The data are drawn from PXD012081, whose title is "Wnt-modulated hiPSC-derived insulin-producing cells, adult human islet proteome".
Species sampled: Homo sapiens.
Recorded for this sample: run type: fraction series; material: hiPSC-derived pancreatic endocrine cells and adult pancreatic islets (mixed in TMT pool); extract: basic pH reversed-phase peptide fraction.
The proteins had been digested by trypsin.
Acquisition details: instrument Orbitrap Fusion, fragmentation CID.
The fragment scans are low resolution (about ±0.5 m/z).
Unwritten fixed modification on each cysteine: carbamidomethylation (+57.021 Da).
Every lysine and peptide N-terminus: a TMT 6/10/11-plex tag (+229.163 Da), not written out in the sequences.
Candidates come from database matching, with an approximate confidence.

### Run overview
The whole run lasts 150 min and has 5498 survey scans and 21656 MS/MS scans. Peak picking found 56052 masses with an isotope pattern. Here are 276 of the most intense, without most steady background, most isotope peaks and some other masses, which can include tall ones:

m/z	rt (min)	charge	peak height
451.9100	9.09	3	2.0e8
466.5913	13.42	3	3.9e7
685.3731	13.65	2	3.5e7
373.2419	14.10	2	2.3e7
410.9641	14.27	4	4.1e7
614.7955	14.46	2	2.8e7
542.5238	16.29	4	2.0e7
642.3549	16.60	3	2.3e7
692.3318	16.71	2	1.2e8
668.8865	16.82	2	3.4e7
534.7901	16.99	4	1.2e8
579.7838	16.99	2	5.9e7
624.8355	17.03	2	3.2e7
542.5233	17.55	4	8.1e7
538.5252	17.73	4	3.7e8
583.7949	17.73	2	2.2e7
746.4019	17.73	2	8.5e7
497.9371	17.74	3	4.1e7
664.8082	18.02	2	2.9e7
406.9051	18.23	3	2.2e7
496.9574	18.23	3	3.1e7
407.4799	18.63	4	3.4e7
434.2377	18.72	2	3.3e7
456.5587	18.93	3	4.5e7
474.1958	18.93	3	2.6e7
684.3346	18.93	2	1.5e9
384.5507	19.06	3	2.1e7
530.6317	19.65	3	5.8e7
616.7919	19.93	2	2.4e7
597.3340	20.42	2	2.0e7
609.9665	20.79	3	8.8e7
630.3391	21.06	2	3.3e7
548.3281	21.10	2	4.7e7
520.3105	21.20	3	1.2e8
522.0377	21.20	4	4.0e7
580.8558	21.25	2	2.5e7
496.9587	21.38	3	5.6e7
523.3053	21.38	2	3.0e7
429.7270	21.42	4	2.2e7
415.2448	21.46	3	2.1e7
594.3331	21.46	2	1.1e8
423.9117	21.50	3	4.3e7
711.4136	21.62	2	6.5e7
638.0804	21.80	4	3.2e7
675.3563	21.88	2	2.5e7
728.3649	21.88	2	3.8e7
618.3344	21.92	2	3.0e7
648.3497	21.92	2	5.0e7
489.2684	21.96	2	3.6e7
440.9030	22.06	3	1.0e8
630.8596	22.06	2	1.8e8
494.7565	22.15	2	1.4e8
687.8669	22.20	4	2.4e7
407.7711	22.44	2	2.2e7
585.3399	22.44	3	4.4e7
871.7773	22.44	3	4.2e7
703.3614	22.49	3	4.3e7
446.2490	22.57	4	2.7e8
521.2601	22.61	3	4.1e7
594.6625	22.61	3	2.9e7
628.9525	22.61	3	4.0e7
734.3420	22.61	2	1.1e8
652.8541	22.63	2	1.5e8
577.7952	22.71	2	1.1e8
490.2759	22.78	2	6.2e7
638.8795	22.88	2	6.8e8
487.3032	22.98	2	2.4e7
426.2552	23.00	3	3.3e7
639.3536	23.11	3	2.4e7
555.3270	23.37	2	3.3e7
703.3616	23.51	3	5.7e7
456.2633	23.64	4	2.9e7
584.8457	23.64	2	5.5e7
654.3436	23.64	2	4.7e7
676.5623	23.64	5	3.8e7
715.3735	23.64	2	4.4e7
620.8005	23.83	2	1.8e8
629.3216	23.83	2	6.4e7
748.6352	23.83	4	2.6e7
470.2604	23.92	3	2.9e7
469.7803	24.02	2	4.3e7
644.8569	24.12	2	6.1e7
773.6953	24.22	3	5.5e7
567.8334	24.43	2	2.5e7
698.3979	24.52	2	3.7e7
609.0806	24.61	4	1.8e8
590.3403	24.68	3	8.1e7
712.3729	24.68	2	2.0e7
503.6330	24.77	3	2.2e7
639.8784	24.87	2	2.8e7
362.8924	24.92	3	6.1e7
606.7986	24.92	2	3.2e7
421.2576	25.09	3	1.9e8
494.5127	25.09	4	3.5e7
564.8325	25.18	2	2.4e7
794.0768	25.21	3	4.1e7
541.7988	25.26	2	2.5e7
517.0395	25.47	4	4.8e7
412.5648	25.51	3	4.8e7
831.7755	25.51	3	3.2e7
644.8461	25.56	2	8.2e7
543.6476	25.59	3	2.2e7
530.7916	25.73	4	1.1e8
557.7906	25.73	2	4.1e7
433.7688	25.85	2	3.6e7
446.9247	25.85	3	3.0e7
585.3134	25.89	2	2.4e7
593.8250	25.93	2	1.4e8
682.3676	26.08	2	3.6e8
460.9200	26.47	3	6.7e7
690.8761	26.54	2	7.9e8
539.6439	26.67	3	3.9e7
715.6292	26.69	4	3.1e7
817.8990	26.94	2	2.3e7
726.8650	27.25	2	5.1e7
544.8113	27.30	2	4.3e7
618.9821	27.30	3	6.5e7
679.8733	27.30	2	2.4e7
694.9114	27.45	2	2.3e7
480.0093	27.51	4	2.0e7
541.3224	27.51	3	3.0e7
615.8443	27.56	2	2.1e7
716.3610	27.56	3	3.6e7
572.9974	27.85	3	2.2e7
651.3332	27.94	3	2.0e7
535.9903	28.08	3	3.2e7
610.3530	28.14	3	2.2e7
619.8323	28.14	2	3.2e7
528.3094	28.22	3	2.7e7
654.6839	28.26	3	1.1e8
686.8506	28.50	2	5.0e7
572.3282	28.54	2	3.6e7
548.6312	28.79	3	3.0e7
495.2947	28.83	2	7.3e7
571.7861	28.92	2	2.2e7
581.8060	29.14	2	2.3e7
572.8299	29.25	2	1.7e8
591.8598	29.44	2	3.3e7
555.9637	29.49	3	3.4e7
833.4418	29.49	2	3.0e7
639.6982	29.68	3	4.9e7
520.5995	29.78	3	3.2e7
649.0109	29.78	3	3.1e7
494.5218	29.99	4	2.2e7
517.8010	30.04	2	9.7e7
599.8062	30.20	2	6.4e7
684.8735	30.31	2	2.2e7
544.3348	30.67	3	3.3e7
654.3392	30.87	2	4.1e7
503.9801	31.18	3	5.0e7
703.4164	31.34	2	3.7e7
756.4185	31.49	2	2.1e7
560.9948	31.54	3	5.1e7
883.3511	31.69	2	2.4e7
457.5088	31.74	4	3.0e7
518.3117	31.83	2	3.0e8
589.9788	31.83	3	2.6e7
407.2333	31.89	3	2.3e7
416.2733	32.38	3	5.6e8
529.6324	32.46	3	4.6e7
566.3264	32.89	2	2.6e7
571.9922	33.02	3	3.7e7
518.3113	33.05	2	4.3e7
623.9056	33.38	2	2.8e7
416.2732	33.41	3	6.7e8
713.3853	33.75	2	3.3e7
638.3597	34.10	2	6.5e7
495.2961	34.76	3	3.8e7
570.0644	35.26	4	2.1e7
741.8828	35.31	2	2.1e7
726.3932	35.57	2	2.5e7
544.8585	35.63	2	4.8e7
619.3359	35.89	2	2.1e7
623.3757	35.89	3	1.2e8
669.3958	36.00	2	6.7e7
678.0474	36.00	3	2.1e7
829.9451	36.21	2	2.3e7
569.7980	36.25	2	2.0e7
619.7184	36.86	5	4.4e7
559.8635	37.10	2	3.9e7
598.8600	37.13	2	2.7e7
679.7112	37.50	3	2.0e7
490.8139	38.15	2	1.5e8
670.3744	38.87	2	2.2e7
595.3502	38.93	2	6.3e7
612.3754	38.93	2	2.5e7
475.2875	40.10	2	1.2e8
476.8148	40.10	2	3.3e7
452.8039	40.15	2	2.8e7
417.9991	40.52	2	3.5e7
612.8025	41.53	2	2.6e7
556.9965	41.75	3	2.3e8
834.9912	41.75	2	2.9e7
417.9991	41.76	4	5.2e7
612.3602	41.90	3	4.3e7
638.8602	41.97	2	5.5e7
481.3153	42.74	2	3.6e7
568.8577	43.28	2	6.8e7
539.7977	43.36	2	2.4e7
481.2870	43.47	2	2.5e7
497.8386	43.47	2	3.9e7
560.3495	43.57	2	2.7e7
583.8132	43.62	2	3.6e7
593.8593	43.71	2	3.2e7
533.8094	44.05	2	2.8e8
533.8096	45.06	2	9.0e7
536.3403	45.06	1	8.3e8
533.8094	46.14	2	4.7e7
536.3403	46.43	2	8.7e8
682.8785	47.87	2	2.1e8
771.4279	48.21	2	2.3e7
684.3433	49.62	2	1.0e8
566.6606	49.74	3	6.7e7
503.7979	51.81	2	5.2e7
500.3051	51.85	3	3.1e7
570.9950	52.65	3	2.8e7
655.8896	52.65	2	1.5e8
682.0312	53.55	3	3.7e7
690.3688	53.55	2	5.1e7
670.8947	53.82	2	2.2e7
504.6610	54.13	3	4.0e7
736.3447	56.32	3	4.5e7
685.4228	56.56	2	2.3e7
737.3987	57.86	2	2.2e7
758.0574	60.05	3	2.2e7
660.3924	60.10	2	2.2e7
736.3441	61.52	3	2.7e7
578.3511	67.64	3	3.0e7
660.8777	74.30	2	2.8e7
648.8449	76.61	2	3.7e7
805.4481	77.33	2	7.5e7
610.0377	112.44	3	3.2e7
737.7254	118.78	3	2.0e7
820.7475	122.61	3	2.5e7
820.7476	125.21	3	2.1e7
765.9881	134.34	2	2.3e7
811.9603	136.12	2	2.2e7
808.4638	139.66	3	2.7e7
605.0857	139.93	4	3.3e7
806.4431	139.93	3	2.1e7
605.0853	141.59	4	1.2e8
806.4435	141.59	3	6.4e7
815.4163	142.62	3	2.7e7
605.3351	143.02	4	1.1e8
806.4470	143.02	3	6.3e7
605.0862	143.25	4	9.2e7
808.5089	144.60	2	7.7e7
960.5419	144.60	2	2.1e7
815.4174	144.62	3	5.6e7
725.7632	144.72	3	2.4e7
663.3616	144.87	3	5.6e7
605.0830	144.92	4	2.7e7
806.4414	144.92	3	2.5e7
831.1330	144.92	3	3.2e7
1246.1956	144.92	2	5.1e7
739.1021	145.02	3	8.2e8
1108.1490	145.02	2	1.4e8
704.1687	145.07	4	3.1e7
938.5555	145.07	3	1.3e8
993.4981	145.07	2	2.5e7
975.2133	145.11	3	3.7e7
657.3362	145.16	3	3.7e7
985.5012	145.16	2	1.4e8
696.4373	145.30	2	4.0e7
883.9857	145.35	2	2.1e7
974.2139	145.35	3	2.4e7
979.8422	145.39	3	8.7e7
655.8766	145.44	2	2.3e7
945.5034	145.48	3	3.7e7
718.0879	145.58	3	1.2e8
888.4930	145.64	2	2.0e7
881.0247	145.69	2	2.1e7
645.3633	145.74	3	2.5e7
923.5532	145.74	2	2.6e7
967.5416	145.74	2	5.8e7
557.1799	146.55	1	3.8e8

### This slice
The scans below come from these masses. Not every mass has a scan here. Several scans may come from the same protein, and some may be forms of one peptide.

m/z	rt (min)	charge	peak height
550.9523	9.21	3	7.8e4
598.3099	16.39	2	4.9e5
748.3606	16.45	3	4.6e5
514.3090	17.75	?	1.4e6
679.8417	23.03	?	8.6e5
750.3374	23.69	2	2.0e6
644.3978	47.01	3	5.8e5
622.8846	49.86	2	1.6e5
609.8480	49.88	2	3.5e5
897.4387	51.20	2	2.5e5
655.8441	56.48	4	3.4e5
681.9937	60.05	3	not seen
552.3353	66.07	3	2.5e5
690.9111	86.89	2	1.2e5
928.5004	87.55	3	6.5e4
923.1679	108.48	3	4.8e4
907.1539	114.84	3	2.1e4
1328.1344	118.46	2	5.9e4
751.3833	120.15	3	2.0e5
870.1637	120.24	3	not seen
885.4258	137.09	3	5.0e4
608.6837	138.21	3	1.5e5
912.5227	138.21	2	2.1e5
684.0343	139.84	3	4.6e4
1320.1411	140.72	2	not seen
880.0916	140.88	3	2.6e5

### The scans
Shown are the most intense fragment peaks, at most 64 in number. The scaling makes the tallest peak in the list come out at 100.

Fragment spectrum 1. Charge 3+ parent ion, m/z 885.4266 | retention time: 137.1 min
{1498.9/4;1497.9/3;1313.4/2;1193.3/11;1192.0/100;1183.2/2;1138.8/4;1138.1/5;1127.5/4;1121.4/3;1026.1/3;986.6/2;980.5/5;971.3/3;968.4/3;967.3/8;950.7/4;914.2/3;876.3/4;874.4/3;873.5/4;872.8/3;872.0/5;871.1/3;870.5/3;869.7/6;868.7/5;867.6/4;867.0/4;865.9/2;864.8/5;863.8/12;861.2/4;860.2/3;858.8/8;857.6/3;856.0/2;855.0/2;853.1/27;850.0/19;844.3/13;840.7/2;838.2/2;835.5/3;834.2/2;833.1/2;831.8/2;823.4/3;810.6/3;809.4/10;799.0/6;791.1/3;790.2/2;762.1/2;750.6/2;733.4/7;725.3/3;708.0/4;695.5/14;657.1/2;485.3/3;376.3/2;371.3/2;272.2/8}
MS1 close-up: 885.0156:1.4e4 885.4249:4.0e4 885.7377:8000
Likeliest peptide: VFCNM[Oxidation]ETGETCISANPLNVPR (0.99)
Protein: Collagen alpha-1(III) chain (COL3A1, P02461)
Peak identities: y2 = 272.2 | y3 = 371.3 | y4 = 485.3 | y6 = 695.5 | y7 = 809.4 | b7 = 1127.5 | b10^2+ = 708.0 | b12^2+ = 844.3 | b15^2+ = 980.5 | b19^2+ = 1192.0 | b4-NH3 = 733.4

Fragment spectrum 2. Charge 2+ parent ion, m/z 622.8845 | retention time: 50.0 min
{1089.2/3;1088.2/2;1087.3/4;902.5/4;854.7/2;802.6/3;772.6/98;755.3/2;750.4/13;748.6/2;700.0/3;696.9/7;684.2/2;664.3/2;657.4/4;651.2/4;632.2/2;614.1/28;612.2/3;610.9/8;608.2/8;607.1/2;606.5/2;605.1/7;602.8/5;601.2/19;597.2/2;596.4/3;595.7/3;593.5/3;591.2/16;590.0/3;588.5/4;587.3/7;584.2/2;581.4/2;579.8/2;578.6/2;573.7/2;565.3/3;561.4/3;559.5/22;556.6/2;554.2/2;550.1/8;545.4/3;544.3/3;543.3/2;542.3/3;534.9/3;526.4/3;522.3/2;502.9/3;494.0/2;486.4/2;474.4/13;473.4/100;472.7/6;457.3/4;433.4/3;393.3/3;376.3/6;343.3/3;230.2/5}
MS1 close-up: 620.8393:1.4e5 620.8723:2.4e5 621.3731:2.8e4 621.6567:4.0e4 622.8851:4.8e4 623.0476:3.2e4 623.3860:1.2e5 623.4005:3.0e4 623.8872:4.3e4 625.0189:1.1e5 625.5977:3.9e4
Likeliest peptide: LNSIDPK (0.98)
Protein: Collagen alpha-6(VI) chain (COL6A6, A6NMZ7)
Peak identities: y1 = 376.3 | y2 = 473.4 | y6 = 902.5 | b1 = 343.3 | b2 = 457.3 | b3 = 544.3 | b4 = 657.4 | b5 = 772.6 | b3-H2O = 526.4 | precursor-H2O^2+ = 614.1 | y2 isotope = 474.4

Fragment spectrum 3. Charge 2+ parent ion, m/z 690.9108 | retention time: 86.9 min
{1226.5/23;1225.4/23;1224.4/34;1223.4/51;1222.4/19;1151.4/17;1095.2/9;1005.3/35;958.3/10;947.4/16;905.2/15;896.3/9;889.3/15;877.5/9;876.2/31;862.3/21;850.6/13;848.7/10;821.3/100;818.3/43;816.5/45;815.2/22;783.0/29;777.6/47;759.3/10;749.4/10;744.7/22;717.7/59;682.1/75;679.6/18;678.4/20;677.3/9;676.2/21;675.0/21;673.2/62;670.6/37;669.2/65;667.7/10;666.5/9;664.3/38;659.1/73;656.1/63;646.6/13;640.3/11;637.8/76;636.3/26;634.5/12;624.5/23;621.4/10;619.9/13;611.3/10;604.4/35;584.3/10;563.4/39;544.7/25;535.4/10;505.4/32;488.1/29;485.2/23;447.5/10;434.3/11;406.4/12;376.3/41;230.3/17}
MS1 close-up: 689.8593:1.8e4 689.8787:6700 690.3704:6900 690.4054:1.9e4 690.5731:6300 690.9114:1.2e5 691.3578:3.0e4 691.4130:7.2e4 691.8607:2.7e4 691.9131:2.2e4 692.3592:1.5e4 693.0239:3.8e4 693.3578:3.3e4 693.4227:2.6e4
Likeliest peptide: GFETLVEK (0.99)
Protein: Phosphatidylinositol-3-phosphate phosphatase MTMR1 (MTMR1, Q13613)
Peak identities: y1 = 376.3 | y2 = 505.4 | y3 = 604.4 | y4 = 717.7 | y5 = 818.3 | y6 = 947.4 | b2 = 434.3 | b3 = 563.4 | b4 = 664.3 | b5 = 777.6 | b7 = 1005.3 | b5-H2O = 759.3 | a2 = 406.4 | a3 = 535.4 | precursor-H2O^2+ = 682.1

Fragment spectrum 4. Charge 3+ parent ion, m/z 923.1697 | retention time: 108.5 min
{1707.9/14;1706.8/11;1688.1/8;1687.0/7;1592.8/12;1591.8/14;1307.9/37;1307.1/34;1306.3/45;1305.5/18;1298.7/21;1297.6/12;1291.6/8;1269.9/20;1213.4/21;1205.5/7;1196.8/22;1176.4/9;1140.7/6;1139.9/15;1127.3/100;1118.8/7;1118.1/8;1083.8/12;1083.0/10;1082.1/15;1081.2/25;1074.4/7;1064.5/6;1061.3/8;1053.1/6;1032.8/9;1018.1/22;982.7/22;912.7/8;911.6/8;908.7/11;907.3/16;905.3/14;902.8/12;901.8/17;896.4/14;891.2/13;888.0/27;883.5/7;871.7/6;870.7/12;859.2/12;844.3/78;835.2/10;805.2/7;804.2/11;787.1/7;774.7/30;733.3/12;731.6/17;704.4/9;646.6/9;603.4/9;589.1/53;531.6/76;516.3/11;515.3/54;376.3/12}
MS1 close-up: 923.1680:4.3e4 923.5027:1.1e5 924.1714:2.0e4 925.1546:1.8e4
Likeliest peptide: LGDSMANYPQGLDDKTNIK (0.99)
Protein: Neuritin (NRN1, Q9NPD7)
Peak identities: y1 = 376.3 | y3 = 603.4 | y4 = 704.4 | y5^2+ = 531.6 | y6^2+ = 589.1 | y7 = 1291.6 | y7^2+ = 646.6 | y9^2+ = 731.6 | y11 = 1687.0 | y11^2+ = 844.3 | y13^2+ = 982.7 | y14^2+ = 1018.1 | y15^2+ = 1083.8 | y16^2+ = 1127.3 | y18^2+ = 1213.4 | b3 = 515.3 | b5 = 733.3 | b13 = 1591.8 | b14 = 1706.8 | b15^2+ = 1032.8 | b17^2+ = 1139.9 | b18^2+ = 1196.8 | y11-H2O^2+ = 835.2 | y16-H2O^2+ = 1118.1 | b8-NH3 = 1064.5 | b3 isotope = 516.3 | b13 isotope = 1592.8 | y11 isotope = 1688.1 | b14 isotope = 1707.9

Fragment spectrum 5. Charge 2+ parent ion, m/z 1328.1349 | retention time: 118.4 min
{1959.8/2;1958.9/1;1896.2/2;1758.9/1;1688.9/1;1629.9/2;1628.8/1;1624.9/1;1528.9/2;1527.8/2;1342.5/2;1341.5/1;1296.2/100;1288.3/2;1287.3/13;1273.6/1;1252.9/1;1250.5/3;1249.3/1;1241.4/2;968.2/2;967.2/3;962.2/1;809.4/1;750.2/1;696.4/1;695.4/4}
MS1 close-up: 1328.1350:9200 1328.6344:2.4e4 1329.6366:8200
Likeliest peptide: VFCNM[Oxidation]ETGETCISANPLNVPR selected as M+1 (0.90)
Protein: Collagen alpha-1(III) chain (COL3A1, P02461)
Peak identities: y6 = 695.4 | y7 = 809.4 | y9 = 967.2 | b15 = 1959.8 | b9-NH3 = 1296.2 | y6 isotope = 696.4 | y9 isotope = 968.2

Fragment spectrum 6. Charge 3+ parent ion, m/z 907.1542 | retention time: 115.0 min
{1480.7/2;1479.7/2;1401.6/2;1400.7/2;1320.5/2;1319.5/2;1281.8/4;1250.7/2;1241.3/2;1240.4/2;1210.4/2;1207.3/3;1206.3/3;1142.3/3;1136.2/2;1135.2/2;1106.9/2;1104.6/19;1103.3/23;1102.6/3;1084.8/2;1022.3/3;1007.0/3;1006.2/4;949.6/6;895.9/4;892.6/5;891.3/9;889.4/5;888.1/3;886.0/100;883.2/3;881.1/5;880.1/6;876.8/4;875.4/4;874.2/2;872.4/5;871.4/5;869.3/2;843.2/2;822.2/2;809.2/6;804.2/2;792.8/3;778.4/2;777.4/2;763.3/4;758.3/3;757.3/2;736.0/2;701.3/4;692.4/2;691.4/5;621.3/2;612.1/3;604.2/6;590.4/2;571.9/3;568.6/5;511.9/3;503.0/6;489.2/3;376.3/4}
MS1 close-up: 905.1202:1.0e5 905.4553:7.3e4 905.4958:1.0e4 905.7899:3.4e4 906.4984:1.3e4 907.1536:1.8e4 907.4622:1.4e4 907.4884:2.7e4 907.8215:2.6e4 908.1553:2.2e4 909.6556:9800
Likeliest peptide: ATTM[Oxidation]GDTVLAICHPDSITTIK (0.99)
Protein: Dystonin (DST, Q03001)
Peak identities: y2 = 489.2 | y5 = 804.2 | y6 = 891.3 | y8 = 1103.3 | y9 = 1240.4 | y11^2+ = 757.3 | y12^2+ = 792.8 | b3 = 503.0 | b6 = 822.2 | b8 = 1022.3 | b9 = 1135.2 | b10 = 1206.3 | b11 = 1319.5 | b11 isotope = 1320.5

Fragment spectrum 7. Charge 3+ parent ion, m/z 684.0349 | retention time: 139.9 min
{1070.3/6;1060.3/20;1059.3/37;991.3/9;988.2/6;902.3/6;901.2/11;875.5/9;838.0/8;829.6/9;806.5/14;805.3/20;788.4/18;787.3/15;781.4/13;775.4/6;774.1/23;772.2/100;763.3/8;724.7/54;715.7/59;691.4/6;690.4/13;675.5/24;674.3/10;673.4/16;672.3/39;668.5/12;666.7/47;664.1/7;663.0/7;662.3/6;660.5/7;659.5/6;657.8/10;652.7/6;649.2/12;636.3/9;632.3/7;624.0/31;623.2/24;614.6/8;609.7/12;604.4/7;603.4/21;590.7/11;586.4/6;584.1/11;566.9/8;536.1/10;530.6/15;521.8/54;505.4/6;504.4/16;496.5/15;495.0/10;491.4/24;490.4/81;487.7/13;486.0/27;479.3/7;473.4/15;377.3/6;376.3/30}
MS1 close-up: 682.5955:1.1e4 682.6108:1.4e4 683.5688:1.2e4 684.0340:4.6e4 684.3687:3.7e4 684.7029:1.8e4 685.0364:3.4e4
Likeliest peptide: SIDELNSAWDSLNK (0.99)
Protein: Dystonin (DST, Q03001)
Peak identities: y1 = 376.3 | y2 = 490.4 | y3 = 603.4 | y4 = 690.4 | y5 = 805.3 | y9^2+ = 632.3 | b5 = 787.3 | b6 = 901.2 | b7^2+ = 495.0 | b8 = 1059.3 | b8^2+ = 530.6 | b11^2+ = 724.7 | b13^2+ = 838.0 | y3-NH3 = 586.4 | y5-NH3 = 788.4 | b9^2+ or y9-H2O^2+ = 623.2 | y1 isotope = 377.3 | y2 isotope = 491.4 | y3 isotope = 604.4 | y4 isotope = 691.4 | b6 isotope = 902.3 | b8 isotope = 1060.3

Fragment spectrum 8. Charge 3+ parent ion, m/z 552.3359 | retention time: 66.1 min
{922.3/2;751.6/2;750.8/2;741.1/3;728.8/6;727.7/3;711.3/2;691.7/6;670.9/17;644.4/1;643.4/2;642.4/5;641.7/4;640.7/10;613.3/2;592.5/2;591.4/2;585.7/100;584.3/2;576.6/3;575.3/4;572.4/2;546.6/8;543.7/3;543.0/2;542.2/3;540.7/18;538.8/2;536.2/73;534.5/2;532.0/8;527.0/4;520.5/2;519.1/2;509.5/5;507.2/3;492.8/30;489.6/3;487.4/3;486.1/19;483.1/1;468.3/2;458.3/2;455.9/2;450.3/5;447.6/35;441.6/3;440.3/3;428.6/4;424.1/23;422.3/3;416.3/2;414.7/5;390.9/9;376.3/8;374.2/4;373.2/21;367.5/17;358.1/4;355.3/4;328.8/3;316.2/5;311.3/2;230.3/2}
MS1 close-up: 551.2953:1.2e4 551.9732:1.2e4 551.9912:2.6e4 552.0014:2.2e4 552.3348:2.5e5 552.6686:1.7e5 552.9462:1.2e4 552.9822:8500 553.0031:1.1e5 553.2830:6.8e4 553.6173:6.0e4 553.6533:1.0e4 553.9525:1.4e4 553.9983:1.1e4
Likeliest peptide: no peptide assigned

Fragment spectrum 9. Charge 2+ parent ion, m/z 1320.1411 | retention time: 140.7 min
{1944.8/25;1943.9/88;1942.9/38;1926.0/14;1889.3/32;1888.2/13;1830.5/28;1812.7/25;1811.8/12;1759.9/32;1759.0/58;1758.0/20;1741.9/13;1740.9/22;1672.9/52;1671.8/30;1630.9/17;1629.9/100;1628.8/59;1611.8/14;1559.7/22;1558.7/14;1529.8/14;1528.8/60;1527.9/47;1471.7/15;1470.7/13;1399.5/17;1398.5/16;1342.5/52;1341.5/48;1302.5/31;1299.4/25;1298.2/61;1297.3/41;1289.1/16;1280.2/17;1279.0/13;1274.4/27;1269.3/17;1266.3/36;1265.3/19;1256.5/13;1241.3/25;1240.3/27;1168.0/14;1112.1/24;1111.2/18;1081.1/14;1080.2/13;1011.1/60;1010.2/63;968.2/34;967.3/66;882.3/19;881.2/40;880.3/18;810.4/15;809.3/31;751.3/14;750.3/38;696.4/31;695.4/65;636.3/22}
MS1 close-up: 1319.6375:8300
Likeliest peptide: VFCNMETGETCISANPLNVPR selected as M+1 (0.99)
Protein: Collagen alpha-1(III) chain (COL3A1, P02461)
Peak identities: y6 = 695.4 | y7 = 809.3 | y8 = 880.3 | y9 = 967.3 | y11 = 1240.3 | y12 = 1341.5 | y13 = 1470.7 | y14 = 1527.9 | y15 = 1628.8 | b3 = 636.3 | b4 = 750.3 | b5 = 881.2 | b6 = 1010.2 | b7 = 1111.2 | b9 = 1297.3 | b10 = 1398.5 | b11 = 1558.7 | b12 = 1671.8 | b15 = 1943.9 | b14-H2O = 1811.8 | b14-NH3 = 1812.7 | y6 isotope = 696.4 | b4 isotope = 751.3 | y7 isotope = 810.4 | b5 isotope = 882.3 | y9 isotope = 968.2 | y11 isotope = 1241.3 | b10 isotope = 1399.5 | b15 isotope = 1944.8

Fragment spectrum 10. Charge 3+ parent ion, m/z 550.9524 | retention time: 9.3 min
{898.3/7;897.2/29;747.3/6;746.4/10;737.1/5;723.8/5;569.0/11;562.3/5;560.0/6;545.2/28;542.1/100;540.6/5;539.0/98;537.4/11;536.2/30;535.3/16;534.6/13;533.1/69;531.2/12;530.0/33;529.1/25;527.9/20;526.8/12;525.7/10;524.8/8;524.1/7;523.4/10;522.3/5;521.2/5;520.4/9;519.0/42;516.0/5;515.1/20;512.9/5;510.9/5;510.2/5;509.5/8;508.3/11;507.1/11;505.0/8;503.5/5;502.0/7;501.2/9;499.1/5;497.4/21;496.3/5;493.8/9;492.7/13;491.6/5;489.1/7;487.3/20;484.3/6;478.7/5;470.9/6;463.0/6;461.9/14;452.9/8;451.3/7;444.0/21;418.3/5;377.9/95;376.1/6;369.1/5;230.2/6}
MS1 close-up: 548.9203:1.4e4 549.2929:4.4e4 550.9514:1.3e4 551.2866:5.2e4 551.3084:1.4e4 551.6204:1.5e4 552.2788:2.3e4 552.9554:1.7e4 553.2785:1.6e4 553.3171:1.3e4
Likeliest peptide: unknown

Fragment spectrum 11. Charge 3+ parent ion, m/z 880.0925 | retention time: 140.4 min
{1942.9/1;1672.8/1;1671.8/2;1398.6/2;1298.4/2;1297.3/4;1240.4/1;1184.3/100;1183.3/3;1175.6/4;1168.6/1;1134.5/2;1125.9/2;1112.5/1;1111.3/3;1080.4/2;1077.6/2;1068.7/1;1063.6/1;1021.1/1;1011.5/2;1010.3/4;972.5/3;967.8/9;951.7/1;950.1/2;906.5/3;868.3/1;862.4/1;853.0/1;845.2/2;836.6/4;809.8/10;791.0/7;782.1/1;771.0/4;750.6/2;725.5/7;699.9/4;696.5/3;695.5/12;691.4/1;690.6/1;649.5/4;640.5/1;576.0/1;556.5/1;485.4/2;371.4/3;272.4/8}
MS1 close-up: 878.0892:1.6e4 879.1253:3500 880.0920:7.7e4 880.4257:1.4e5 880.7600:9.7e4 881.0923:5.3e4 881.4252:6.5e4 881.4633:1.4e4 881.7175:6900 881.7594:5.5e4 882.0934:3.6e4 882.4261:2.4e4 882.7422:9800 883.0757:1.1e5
Relative to scan 1, this peptide measures about 16.00 Da lighter. Recurring here: scan 1's y2, y3, y4, y6 and y7. Moved by the same mass, divided by the ion's charge: scan 1's b7 to 1111.3, b10^2+ to 699.9, b12^2+ to 836.6, b15^2+ to 972.5, b19^2+ to 1184.3.
Likeliest peptide: VFCNMETGETCISANPLNVPR (0.99)
Protein: Collagen alpha-1(III) chain (COL3A1, P02461)
Peak identities: y2 = 272.4 | y3 = 371.4 | y4 = 485.4 | y6 = 695.5 | y7 = 809.8 | y9 = 967.8 | b7 = 1111.3 | b8 = 1168.6 | b9^2+ = 649.5 | b10 = 1398.6 | b10^2+ = 699.9 | b12 = 1671.8 | b12^2+ = 836.6 | b15^2+ = 972.5 | b17^2+ = 1077.6 | b18^2+ = 1134.5 | b19^2+ = 1184.3 | b11-H2O^2+ = 771.0 | b14-H2O^2+ = 906.5 | y6 isotope = 696.5 | b7 isotope = 1112.5 | b12 isotope = 1672.8

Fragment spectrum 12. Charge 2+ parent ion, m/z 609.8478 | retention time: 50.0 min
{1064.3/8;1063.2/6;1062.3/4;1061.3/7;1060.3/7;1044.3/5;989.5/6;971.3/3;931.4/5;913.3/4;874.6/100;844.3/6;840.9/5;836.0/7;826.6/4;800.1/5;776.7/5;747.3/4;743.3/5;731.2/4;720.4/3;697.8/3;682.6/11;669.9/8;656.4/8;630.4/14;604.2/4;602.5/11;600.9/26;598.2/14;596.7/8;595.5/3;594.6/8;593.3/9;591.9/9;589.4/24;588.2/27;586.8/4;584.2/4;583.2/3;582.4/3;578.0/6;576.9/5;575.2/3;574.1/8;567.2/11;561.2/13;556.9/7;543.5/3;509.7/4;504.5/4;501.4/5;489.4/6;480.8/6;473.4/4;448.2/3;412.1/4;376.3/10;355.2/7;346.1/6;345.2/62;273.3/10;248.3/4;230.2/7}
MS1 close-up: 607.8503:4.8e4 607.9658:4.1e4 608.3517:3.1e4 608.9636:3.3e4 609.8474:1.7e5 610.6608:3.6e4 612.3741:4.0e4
Likeliest peptide: EITGETALR (0.70)
Protein: Integrator complex subunit 6-like (INTS6L, Q5JSJ4), if the peptide is right
Peak identities: y7 = 747.3 | b4 = 630.4 | b7 = 931.4 | precursor-H2O^2+ = 600.9

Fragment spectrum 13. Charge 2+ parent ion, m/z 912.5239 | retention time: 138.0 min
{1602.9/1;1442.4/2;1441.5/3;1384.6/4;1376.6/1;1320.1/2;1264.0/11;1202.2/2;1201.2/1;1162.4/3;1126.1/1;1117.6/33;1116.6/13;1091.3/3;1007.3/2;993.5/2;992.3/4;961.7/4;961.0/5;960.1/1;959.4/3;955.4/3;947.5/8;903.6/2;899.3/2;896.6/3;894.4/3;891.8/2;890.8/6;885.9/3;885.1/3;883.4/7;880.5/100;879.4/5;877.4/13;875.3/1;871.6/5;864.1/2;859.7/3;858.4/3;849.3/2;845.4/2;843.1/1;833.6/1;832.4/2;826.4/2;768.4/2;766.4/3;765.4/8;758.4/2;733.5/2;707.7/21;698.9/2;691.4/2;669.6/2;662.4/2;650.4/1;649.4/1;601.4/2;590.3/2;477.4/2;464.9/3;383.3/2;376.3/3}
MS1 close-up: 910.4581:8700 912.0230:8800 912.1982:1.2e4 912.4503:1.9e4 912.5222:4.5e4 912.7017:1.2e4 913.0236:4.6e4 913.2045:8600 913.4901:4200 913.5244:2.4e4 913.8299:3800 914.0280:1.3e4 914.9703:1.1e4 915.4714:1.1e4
Likeliest peptide: AM[Oxidation]LTAVDWTLTK (0.90)
Protein: Endoplasmic reticulum transmembrane helix translocase (ATP13A1, Q9HD20)
Peak identities: y1 = 376.3 | y2 = 477.4 | y3 = 590.3 | y4 = 691.4 | y5 = 877.4 | y6 = 992.3 | y9 = 1264.0 | b6 = 832.4 | b7 = 947.5 | b8-NH3 = 1116.6 | precursor-H2O^2+ = 903.6 | b6 isotope = 833.6 | y6 isotope = 993.5

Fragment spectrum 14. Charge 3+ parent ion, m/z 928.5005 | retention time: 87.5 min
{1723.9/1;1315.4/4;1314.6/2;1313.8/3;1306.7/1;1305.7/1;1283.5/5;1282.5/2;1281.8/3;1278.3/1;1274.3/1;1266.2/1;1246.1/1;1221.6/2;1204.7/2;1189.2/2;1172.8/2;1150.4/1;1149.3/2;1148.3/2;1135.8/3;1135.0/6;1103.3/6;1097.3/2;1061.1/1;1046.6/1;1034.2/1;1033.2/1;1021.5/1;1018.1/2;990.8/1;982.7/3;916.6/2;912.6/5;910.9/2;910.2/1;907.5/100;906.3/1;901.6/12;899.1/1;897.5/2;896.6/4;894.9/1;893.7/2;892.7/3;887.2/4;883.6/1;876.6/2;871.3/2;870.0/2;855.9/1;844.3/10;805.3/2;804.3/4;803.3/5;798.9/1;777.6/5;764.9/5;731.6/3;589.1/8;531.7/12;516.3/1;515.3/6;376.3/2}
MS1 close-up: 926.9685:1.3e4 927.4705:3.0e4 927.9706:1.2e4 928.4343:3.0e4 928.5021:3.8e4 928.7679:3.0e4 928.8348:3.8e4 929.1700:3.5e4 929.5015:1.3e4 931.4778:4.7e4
Against scan 4, this peptide measures about 15.99 Da heavier. The peaks in common include scan 4's b3, y1, y5^2+, y9^2+, y11^2+ and y13^2+. Shifted by that mass, divided by the ion's charge: that scan's b18^2+ to 1204.7, y16^2+ to 1135.0.
Likeliest peptide: LGDSM[Oxidation]ANYPQGLDDKTNIK (0.99)
Protein: Neuritin (NRN1, Q9NPD7)
Peak identities: y1 = 376.3 | y5^2+ = 531.7 | y9^2+ = 731.6 | y11^2+ = 844.3 | y13^2+ = 982.7 | y16^2+ = 1135.0 | b3 = 515.3 | b8 = 1097.3 | b18^2+ = 1204.7 | b3 isotope = 516.3

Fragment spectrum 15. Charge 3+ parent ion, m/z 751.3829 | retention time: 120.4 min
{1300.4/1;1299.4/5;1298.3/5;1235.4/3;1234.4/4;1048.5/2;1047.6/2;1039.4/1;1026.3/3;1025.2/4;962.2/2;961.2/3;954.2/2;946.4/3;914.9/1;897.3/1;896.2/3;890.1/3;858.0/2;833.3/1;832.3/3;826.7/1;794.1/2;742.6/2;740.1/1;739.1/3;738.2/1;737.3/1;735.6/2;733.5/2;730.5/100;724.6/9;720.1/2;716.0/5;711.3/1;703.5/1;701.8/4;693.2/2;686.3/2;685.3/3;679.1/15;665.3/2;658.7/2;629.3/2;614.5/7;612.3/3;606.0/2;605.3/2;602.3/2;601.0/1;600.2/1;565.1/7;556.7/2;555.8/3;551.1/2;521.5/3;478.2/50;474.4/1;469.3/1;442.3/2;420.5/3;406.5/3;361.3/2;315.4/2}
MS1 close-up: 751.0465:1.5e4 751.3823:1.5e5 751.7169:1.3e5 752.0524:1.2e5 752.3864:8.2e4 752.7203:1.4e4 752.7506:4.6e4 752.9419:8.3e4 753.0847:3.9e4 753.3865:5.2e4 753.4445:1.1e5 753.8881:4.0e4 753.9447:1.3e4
Likeliest peptide: RENPLDSSVEFM[Oxidation]QIWR (0.99)
Protein: Secretagogin (SCGN, O76038)
Peak identities: y6 = 896.2 | y7 = 1025.2 | y10 = 1298.3 | b6 = 954.2 | b6^2+ = 478.2 | b9^2+ = 614.5 | b10^2+ = 679.1 | b13^2+ = 890.1 | b14^2+ = 946.4 | y6 isotope = 897.3 | y7 isotope = 1026.3 | y10 isotope = 1299.4

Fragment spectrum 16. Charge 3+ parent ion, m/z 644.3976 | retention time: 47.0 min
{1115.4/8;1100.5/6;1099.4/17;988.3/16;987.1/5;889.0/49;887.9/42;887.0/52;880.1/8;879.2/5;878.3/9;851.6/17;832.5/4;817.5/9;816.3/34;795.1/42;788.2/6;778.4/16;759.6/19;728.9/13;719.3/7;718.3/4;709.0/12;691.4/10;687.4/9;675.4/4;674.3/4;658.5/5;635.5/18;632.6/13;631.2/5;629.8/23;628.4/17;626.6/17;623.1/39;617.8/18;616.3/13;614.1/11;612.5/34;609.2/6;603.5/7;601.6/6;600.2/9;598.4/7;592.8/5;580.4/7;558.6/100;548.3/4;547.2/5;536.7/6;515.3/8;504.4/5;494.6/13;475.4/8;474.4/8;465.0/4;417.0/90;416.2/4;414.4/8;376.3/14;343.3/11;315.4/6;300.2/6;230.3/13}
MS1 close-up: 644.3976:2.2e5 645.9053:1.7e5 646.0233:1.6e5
Likeliest peptide: IATTAEPADKVK (0.99)
Protein: Dystonin (DST, Q03001)
Peak identities: y1 = 376.3 | y3 = 832.5 | y3^2+ = 417.0 | y4^2+ = 474.4 | y6^2+ = 558.6 | y7^2+ = 623.1 | y8^2+ = 658.5 | y9^2+ = 709.0 | y10^2+ = 759.6 | y11^2+ = 795.1 | b1 = 343.3 | b2 = 414.4 | b3 = 515.3 | b4 = 616.3 | b5 = 687.4 | b6 = 816.3 | b9 = 1099.4 | b10^2+ = 728.9 | b11^2+ = 778.4 | b4-H2O = 598.4 | b6 isotope = 817.5 | b9 isotope = 1100.5

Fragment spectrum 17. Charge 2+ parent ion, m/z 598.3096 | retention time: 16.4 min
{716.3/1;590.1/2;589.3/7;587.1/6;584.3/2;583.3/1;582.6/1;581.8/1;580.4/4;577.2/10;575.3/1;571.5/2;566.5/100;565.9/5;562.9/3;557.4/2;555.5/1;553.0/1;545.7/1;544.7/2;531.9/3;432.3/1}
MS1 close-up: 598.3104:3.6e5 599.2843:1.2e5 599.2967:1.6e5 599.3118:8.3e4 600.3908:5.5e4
Likeliest peptide: CAAALM[Oxidation]ASR (0.90)
Protein: Leucine-rich repeat-containing protein 41 (LRRC41, Q15345)
Peak identities: precursor-H2O^2+ = 589.3

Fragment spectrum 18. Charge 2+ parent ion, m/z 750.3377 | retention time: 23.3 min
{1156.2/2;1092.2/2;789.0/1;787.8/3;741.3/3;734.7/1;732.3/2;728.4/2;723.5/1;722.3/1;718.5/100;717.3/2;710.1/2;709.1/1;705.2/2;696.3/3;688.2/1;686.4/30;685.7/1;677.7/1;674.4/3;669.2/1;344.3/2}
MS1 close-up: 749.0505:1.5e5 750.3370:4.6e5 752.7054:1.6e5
Likeliest peptide: NPAMM[Oxidation]QEM[Oxidation]MR (0.15); else NPAM[Oxidation]MQEM[Oxidation]MR (0.15); else NPAMM[Oxidation]QEMM[Oxidation]R (0.10); else NPAM[Oxidation]MQEMM[Oxidation]R (0.10)
Protein: Ubiquilin-4 (UBQLN4, Q9NRR5) (or a close relative), if the peptide is right
Peak identities for the first candidate: y5 = 710.1 | b1 = 344.3 | precursor-H2O^2+ = 741.3

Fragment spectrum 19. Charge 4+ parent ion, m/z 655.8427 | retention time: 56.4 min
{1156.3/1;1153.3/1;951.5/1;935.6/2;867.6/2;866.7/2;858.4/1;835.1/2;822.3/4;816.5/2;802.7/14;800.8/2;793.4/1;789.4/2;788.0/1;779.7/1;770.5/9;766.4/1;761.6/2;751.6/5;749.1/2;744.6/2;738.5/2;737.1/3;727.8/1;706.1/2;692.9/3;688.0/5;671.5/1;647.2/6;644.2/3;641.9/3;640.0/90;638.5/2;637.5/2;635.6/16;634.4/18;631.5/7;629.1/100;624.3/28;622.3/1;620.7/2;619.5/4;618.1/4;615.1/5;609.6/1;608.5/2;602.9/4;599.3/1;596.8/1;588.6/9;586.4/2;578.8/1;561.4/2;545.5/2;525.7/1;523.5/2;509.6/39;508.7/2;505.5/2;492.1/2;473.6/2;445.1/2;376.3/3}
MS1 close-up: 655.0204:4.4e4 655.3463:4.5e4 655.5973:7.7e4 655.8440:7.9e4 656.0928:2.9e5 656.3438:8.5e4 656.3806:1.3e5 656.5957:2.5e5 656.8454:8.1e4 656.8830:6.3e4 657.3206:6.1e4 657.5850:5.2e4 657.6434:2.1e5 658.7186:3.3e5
Likeliest peptide: SLDKDPM[Oxidation]LLSGTHVM[Oxidation]EGSGR (0.99)
Protein: Plasma membrane calcium-transporting ATPase 4 (ATP2B4, P23634)
Peak identities: y4 = 376.3 | y7 = 751.6 | y15^2+ = 802.7 | y17^3+ = 692.9 | b3 = 545.5 | b5^2+ = 509.6 | b7^2+ = 631.5 | b8^2+ = 688.0 | b9^2+ = 744.6 | y6-H2O = 634.4 | y12-H2O^2+ = 615.1 | y12^2+ or b13^3+ = 624.3

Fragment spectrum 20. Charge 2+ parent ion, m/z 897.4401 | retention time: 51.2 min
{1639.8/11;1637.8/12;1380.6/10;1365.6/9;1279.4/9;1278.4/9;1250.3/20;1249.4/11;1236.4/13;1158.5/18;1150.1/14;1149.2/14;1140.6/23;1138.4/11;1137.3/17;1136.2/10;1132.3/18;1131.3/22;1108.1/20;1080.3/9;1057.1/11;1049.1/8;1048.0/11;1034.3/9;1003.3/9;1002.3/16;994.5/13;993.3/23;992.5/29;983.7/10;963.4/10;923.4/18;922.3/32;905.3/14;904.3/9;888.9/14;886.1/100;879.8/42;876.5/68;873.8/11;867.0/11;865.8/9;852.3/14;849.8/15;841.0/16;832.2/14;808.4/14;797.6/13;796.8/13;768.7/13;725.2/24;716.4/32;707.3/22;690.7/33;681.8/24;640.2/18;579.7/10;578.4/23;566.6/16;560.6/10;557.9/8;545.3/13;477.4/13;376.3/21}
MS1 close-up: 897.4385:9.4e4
Likeliest peptide: AEETTASCGLPCLR (0.60)
Protein: Signal peptide, CUB and EGF-like domain-containing protein 3 (SCUBE3, Q8IX30), if the peptide is right
Peak identities: y4 = 545.3 | b6 = 832.2

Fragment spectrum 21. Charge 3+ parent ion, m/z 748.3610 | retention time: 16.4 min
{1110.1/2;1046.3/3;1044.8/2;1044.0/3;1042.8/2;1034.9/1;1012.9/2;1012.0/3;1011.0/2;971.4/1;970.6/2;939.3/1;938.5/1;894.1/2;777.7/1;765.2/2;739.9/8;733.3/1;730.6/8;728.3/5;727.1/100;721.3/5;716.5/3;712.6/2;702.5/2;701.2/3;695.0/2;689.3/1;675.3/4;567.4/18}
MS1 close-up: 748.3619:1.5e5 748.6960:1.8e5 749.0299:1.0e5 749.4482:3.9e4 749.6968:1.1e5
Likeliest peptide: SM[Oxidation]SVDETDKSPCEAGR (0.90)
Protein: Cordon-bleu protein-like 1 (COBLL1, Q53SF7)
Peak identities: y8^2+ = 567.4 | y10^2+ = 675.3 | y11^2+ = 739.9 | b5 = 765.2 | b8 = 1110.1 | y11-H2O^2+ = 730.6

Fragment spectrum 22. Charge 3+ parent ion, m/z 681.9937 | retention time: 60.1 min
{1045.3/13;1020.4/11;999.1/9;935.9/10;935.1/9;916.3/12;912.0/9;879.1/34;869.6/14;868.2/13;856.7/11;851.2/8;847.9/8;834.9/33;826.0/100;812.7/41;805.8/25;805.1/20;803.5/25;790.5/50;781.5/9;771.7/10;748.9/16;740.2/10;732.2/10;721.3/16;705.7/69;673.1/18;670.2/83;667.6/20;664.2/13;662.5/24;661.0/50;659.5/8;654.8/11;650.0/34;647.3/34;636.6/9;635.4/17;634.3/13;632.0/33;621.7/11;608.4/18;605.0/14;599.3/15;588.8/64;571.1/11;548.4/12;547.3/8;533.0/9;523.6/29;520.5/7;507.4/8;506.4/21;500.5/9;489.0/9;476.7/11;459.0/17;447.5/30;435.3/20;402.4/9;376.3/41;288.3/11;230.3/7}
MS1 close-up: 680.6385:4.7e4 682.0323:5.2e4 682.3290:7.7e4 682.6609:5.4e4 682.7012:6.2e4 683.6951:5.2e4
Likeliest peptide: DTSGAAALEMM[Oxidation]SQAM[Oxidation]IR (0.98)
Protein: RNA polymerase II-associated factor 1 homolog (PAF1, Q8N7H5)
Peak identities: y2 = 288.3 | y3 = 435.3 | y4 = 506.4 | y5 = 634.3 | y6 = 721.3 | y8^2+ = 500.5 | y10^2+ = 621.7 | b7 = 803.5 | b8^2+ = 459.0 | b9^2+ = 523.6 | b10^2+ = 588.8 | b11^2+ = 662.5 | b12^2+ = 705.7 | b14^2+ = 805.8 | b15^2+ = 879.1 | b16^2+ = 935.9 | y4 isotope = 507.4

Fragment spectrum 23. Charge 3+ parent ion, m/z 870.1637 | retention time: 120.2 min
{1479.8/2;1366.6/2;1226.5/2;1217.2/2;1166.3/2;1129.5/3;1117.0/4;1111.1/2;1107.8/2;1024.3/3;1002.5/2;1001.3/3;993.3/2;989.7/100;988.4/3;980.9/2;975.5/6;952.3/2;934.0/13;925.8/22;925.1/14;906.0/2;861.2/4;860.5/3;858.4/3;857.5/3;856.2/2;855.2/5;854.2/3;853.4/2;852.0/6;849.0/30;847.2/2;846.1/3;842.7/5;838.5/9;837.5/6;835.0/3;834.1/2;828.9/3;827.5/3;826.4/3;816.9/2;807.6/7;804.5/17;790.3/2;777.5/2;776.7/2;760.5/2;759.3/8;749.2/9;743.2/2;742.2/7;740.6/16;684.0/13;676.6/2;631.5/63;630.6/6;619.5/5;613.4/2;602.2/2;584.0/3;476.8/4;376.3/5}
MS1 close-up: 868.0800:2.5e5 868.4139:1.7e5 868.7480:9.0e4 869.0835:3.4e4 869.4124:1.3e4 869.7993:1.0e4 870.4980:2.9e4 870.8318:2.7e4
Likeliest peptide: KYSDTIAELQELQPSAK (0.99)
Protein: Citron Rho-interacting kinase (CIT, O14578)
Peak identities: y1 = 376.3 | y4 = 631.5 | y5 = 759.3 | y8 = 1129.5 | y13^2+ = 828.9 | b3 = 837.5 | b4^2+ = 476.8 | b6^2+ = 584.0 | b7^2+ = 619.5 | b8^2+ = 684.0 | b9 = 1479.8 | b9^2+ = 740.6 | b10^2+ = 804.5 | b12^2+ = 925.8 | b13^2+ = 989.7 | y5 isotope = 760.5

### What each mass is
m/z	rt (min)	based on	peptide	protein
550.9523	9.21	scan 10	unassigned	-
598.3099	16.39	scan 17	CAAALM[Oxidation]ASR	LRRC41
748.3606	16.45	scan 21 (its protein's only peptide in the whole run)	SM[Oxidation]SVDETDKSPCEAGR	COBLL1 (rests on one peptide)
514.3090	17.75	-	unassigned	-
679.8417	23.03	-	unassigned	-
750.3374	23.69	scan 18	NPAMM[Oxidation]QEM[Oxidation]MR (only a guess)	UBQLN4 (or a close relative), if the peptide is right
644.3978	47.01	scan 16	IATTAEPADKVK	DST
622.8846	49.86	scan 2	LNSIDPK	COL6A6
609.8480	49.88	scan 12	EITGETALR (uncertain)	INTS6L, if the peptide is right
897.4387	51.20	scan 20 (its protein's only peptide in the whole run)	AEETTASCGLPCLR (uncertain)	SCUBE3, if the peptide is right (rests on one peptide)
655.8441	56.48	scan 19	SLDKDPM[Oxidation]LLSGTHVM[Oxidation]EGSGR	ATP2B4
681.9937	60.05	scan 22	DTSGAAALEMM[Oxidation]SQAM[Oxidation]IR	PAF1
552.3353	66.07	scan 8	unassigned	-
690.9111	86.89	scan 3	GFETLVEK	MTMR1
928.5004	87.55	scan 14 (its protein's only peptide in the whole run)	LGDSM[Oxidation]ANYPQGLDDKTNIK	NRN1 (rests on one peptide)
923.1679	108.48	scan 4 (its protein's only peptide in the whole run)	LGDSMANYPQGLDDKTNIK	NRN1 (rests on one peptide)
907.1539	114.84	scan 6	ATTM[Oxidation]GDTVLAICHPDSITTIK	DST
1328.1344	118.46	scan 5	VFCNM[Oxidation]ETGETCISANPLNVPR selected as M+1	COL3A1
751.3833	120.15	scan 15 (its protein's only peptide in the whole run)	RENPLDSSVEFM[Oxidation]QIWR	SCGN (rests on one peptide)
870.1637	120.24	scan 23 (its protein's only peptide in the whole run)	KYSDTIAELQELQPSAK	CIT (rests on one peptide)
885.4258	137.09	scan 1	VFCNM[Oxidation]ETGETCISANPLNVPR	COL3A1
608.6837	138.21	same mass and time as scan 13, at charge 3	AM[Oxidation]LTAVDWTLTK	ATP13A1
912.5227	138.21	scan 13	AM[Oxidation]LTAVDWTLTK	ATP13A1
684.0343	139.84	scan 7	SIDELNSAWDSLNK	DST
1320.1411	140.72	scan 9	VFCNMETGETCISANPLNVPR selected as M+1	COL3A1
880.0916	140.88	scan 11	VFCNMETGETCISANPLNVPR	COL3A1

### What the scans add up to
- Scans 6, 7 and 16: 3 peptides of Dystonin (DST, Q03001). These scans cover residues 5459-5470, 6240-6253 and 6982-7002 of its 7570 residues.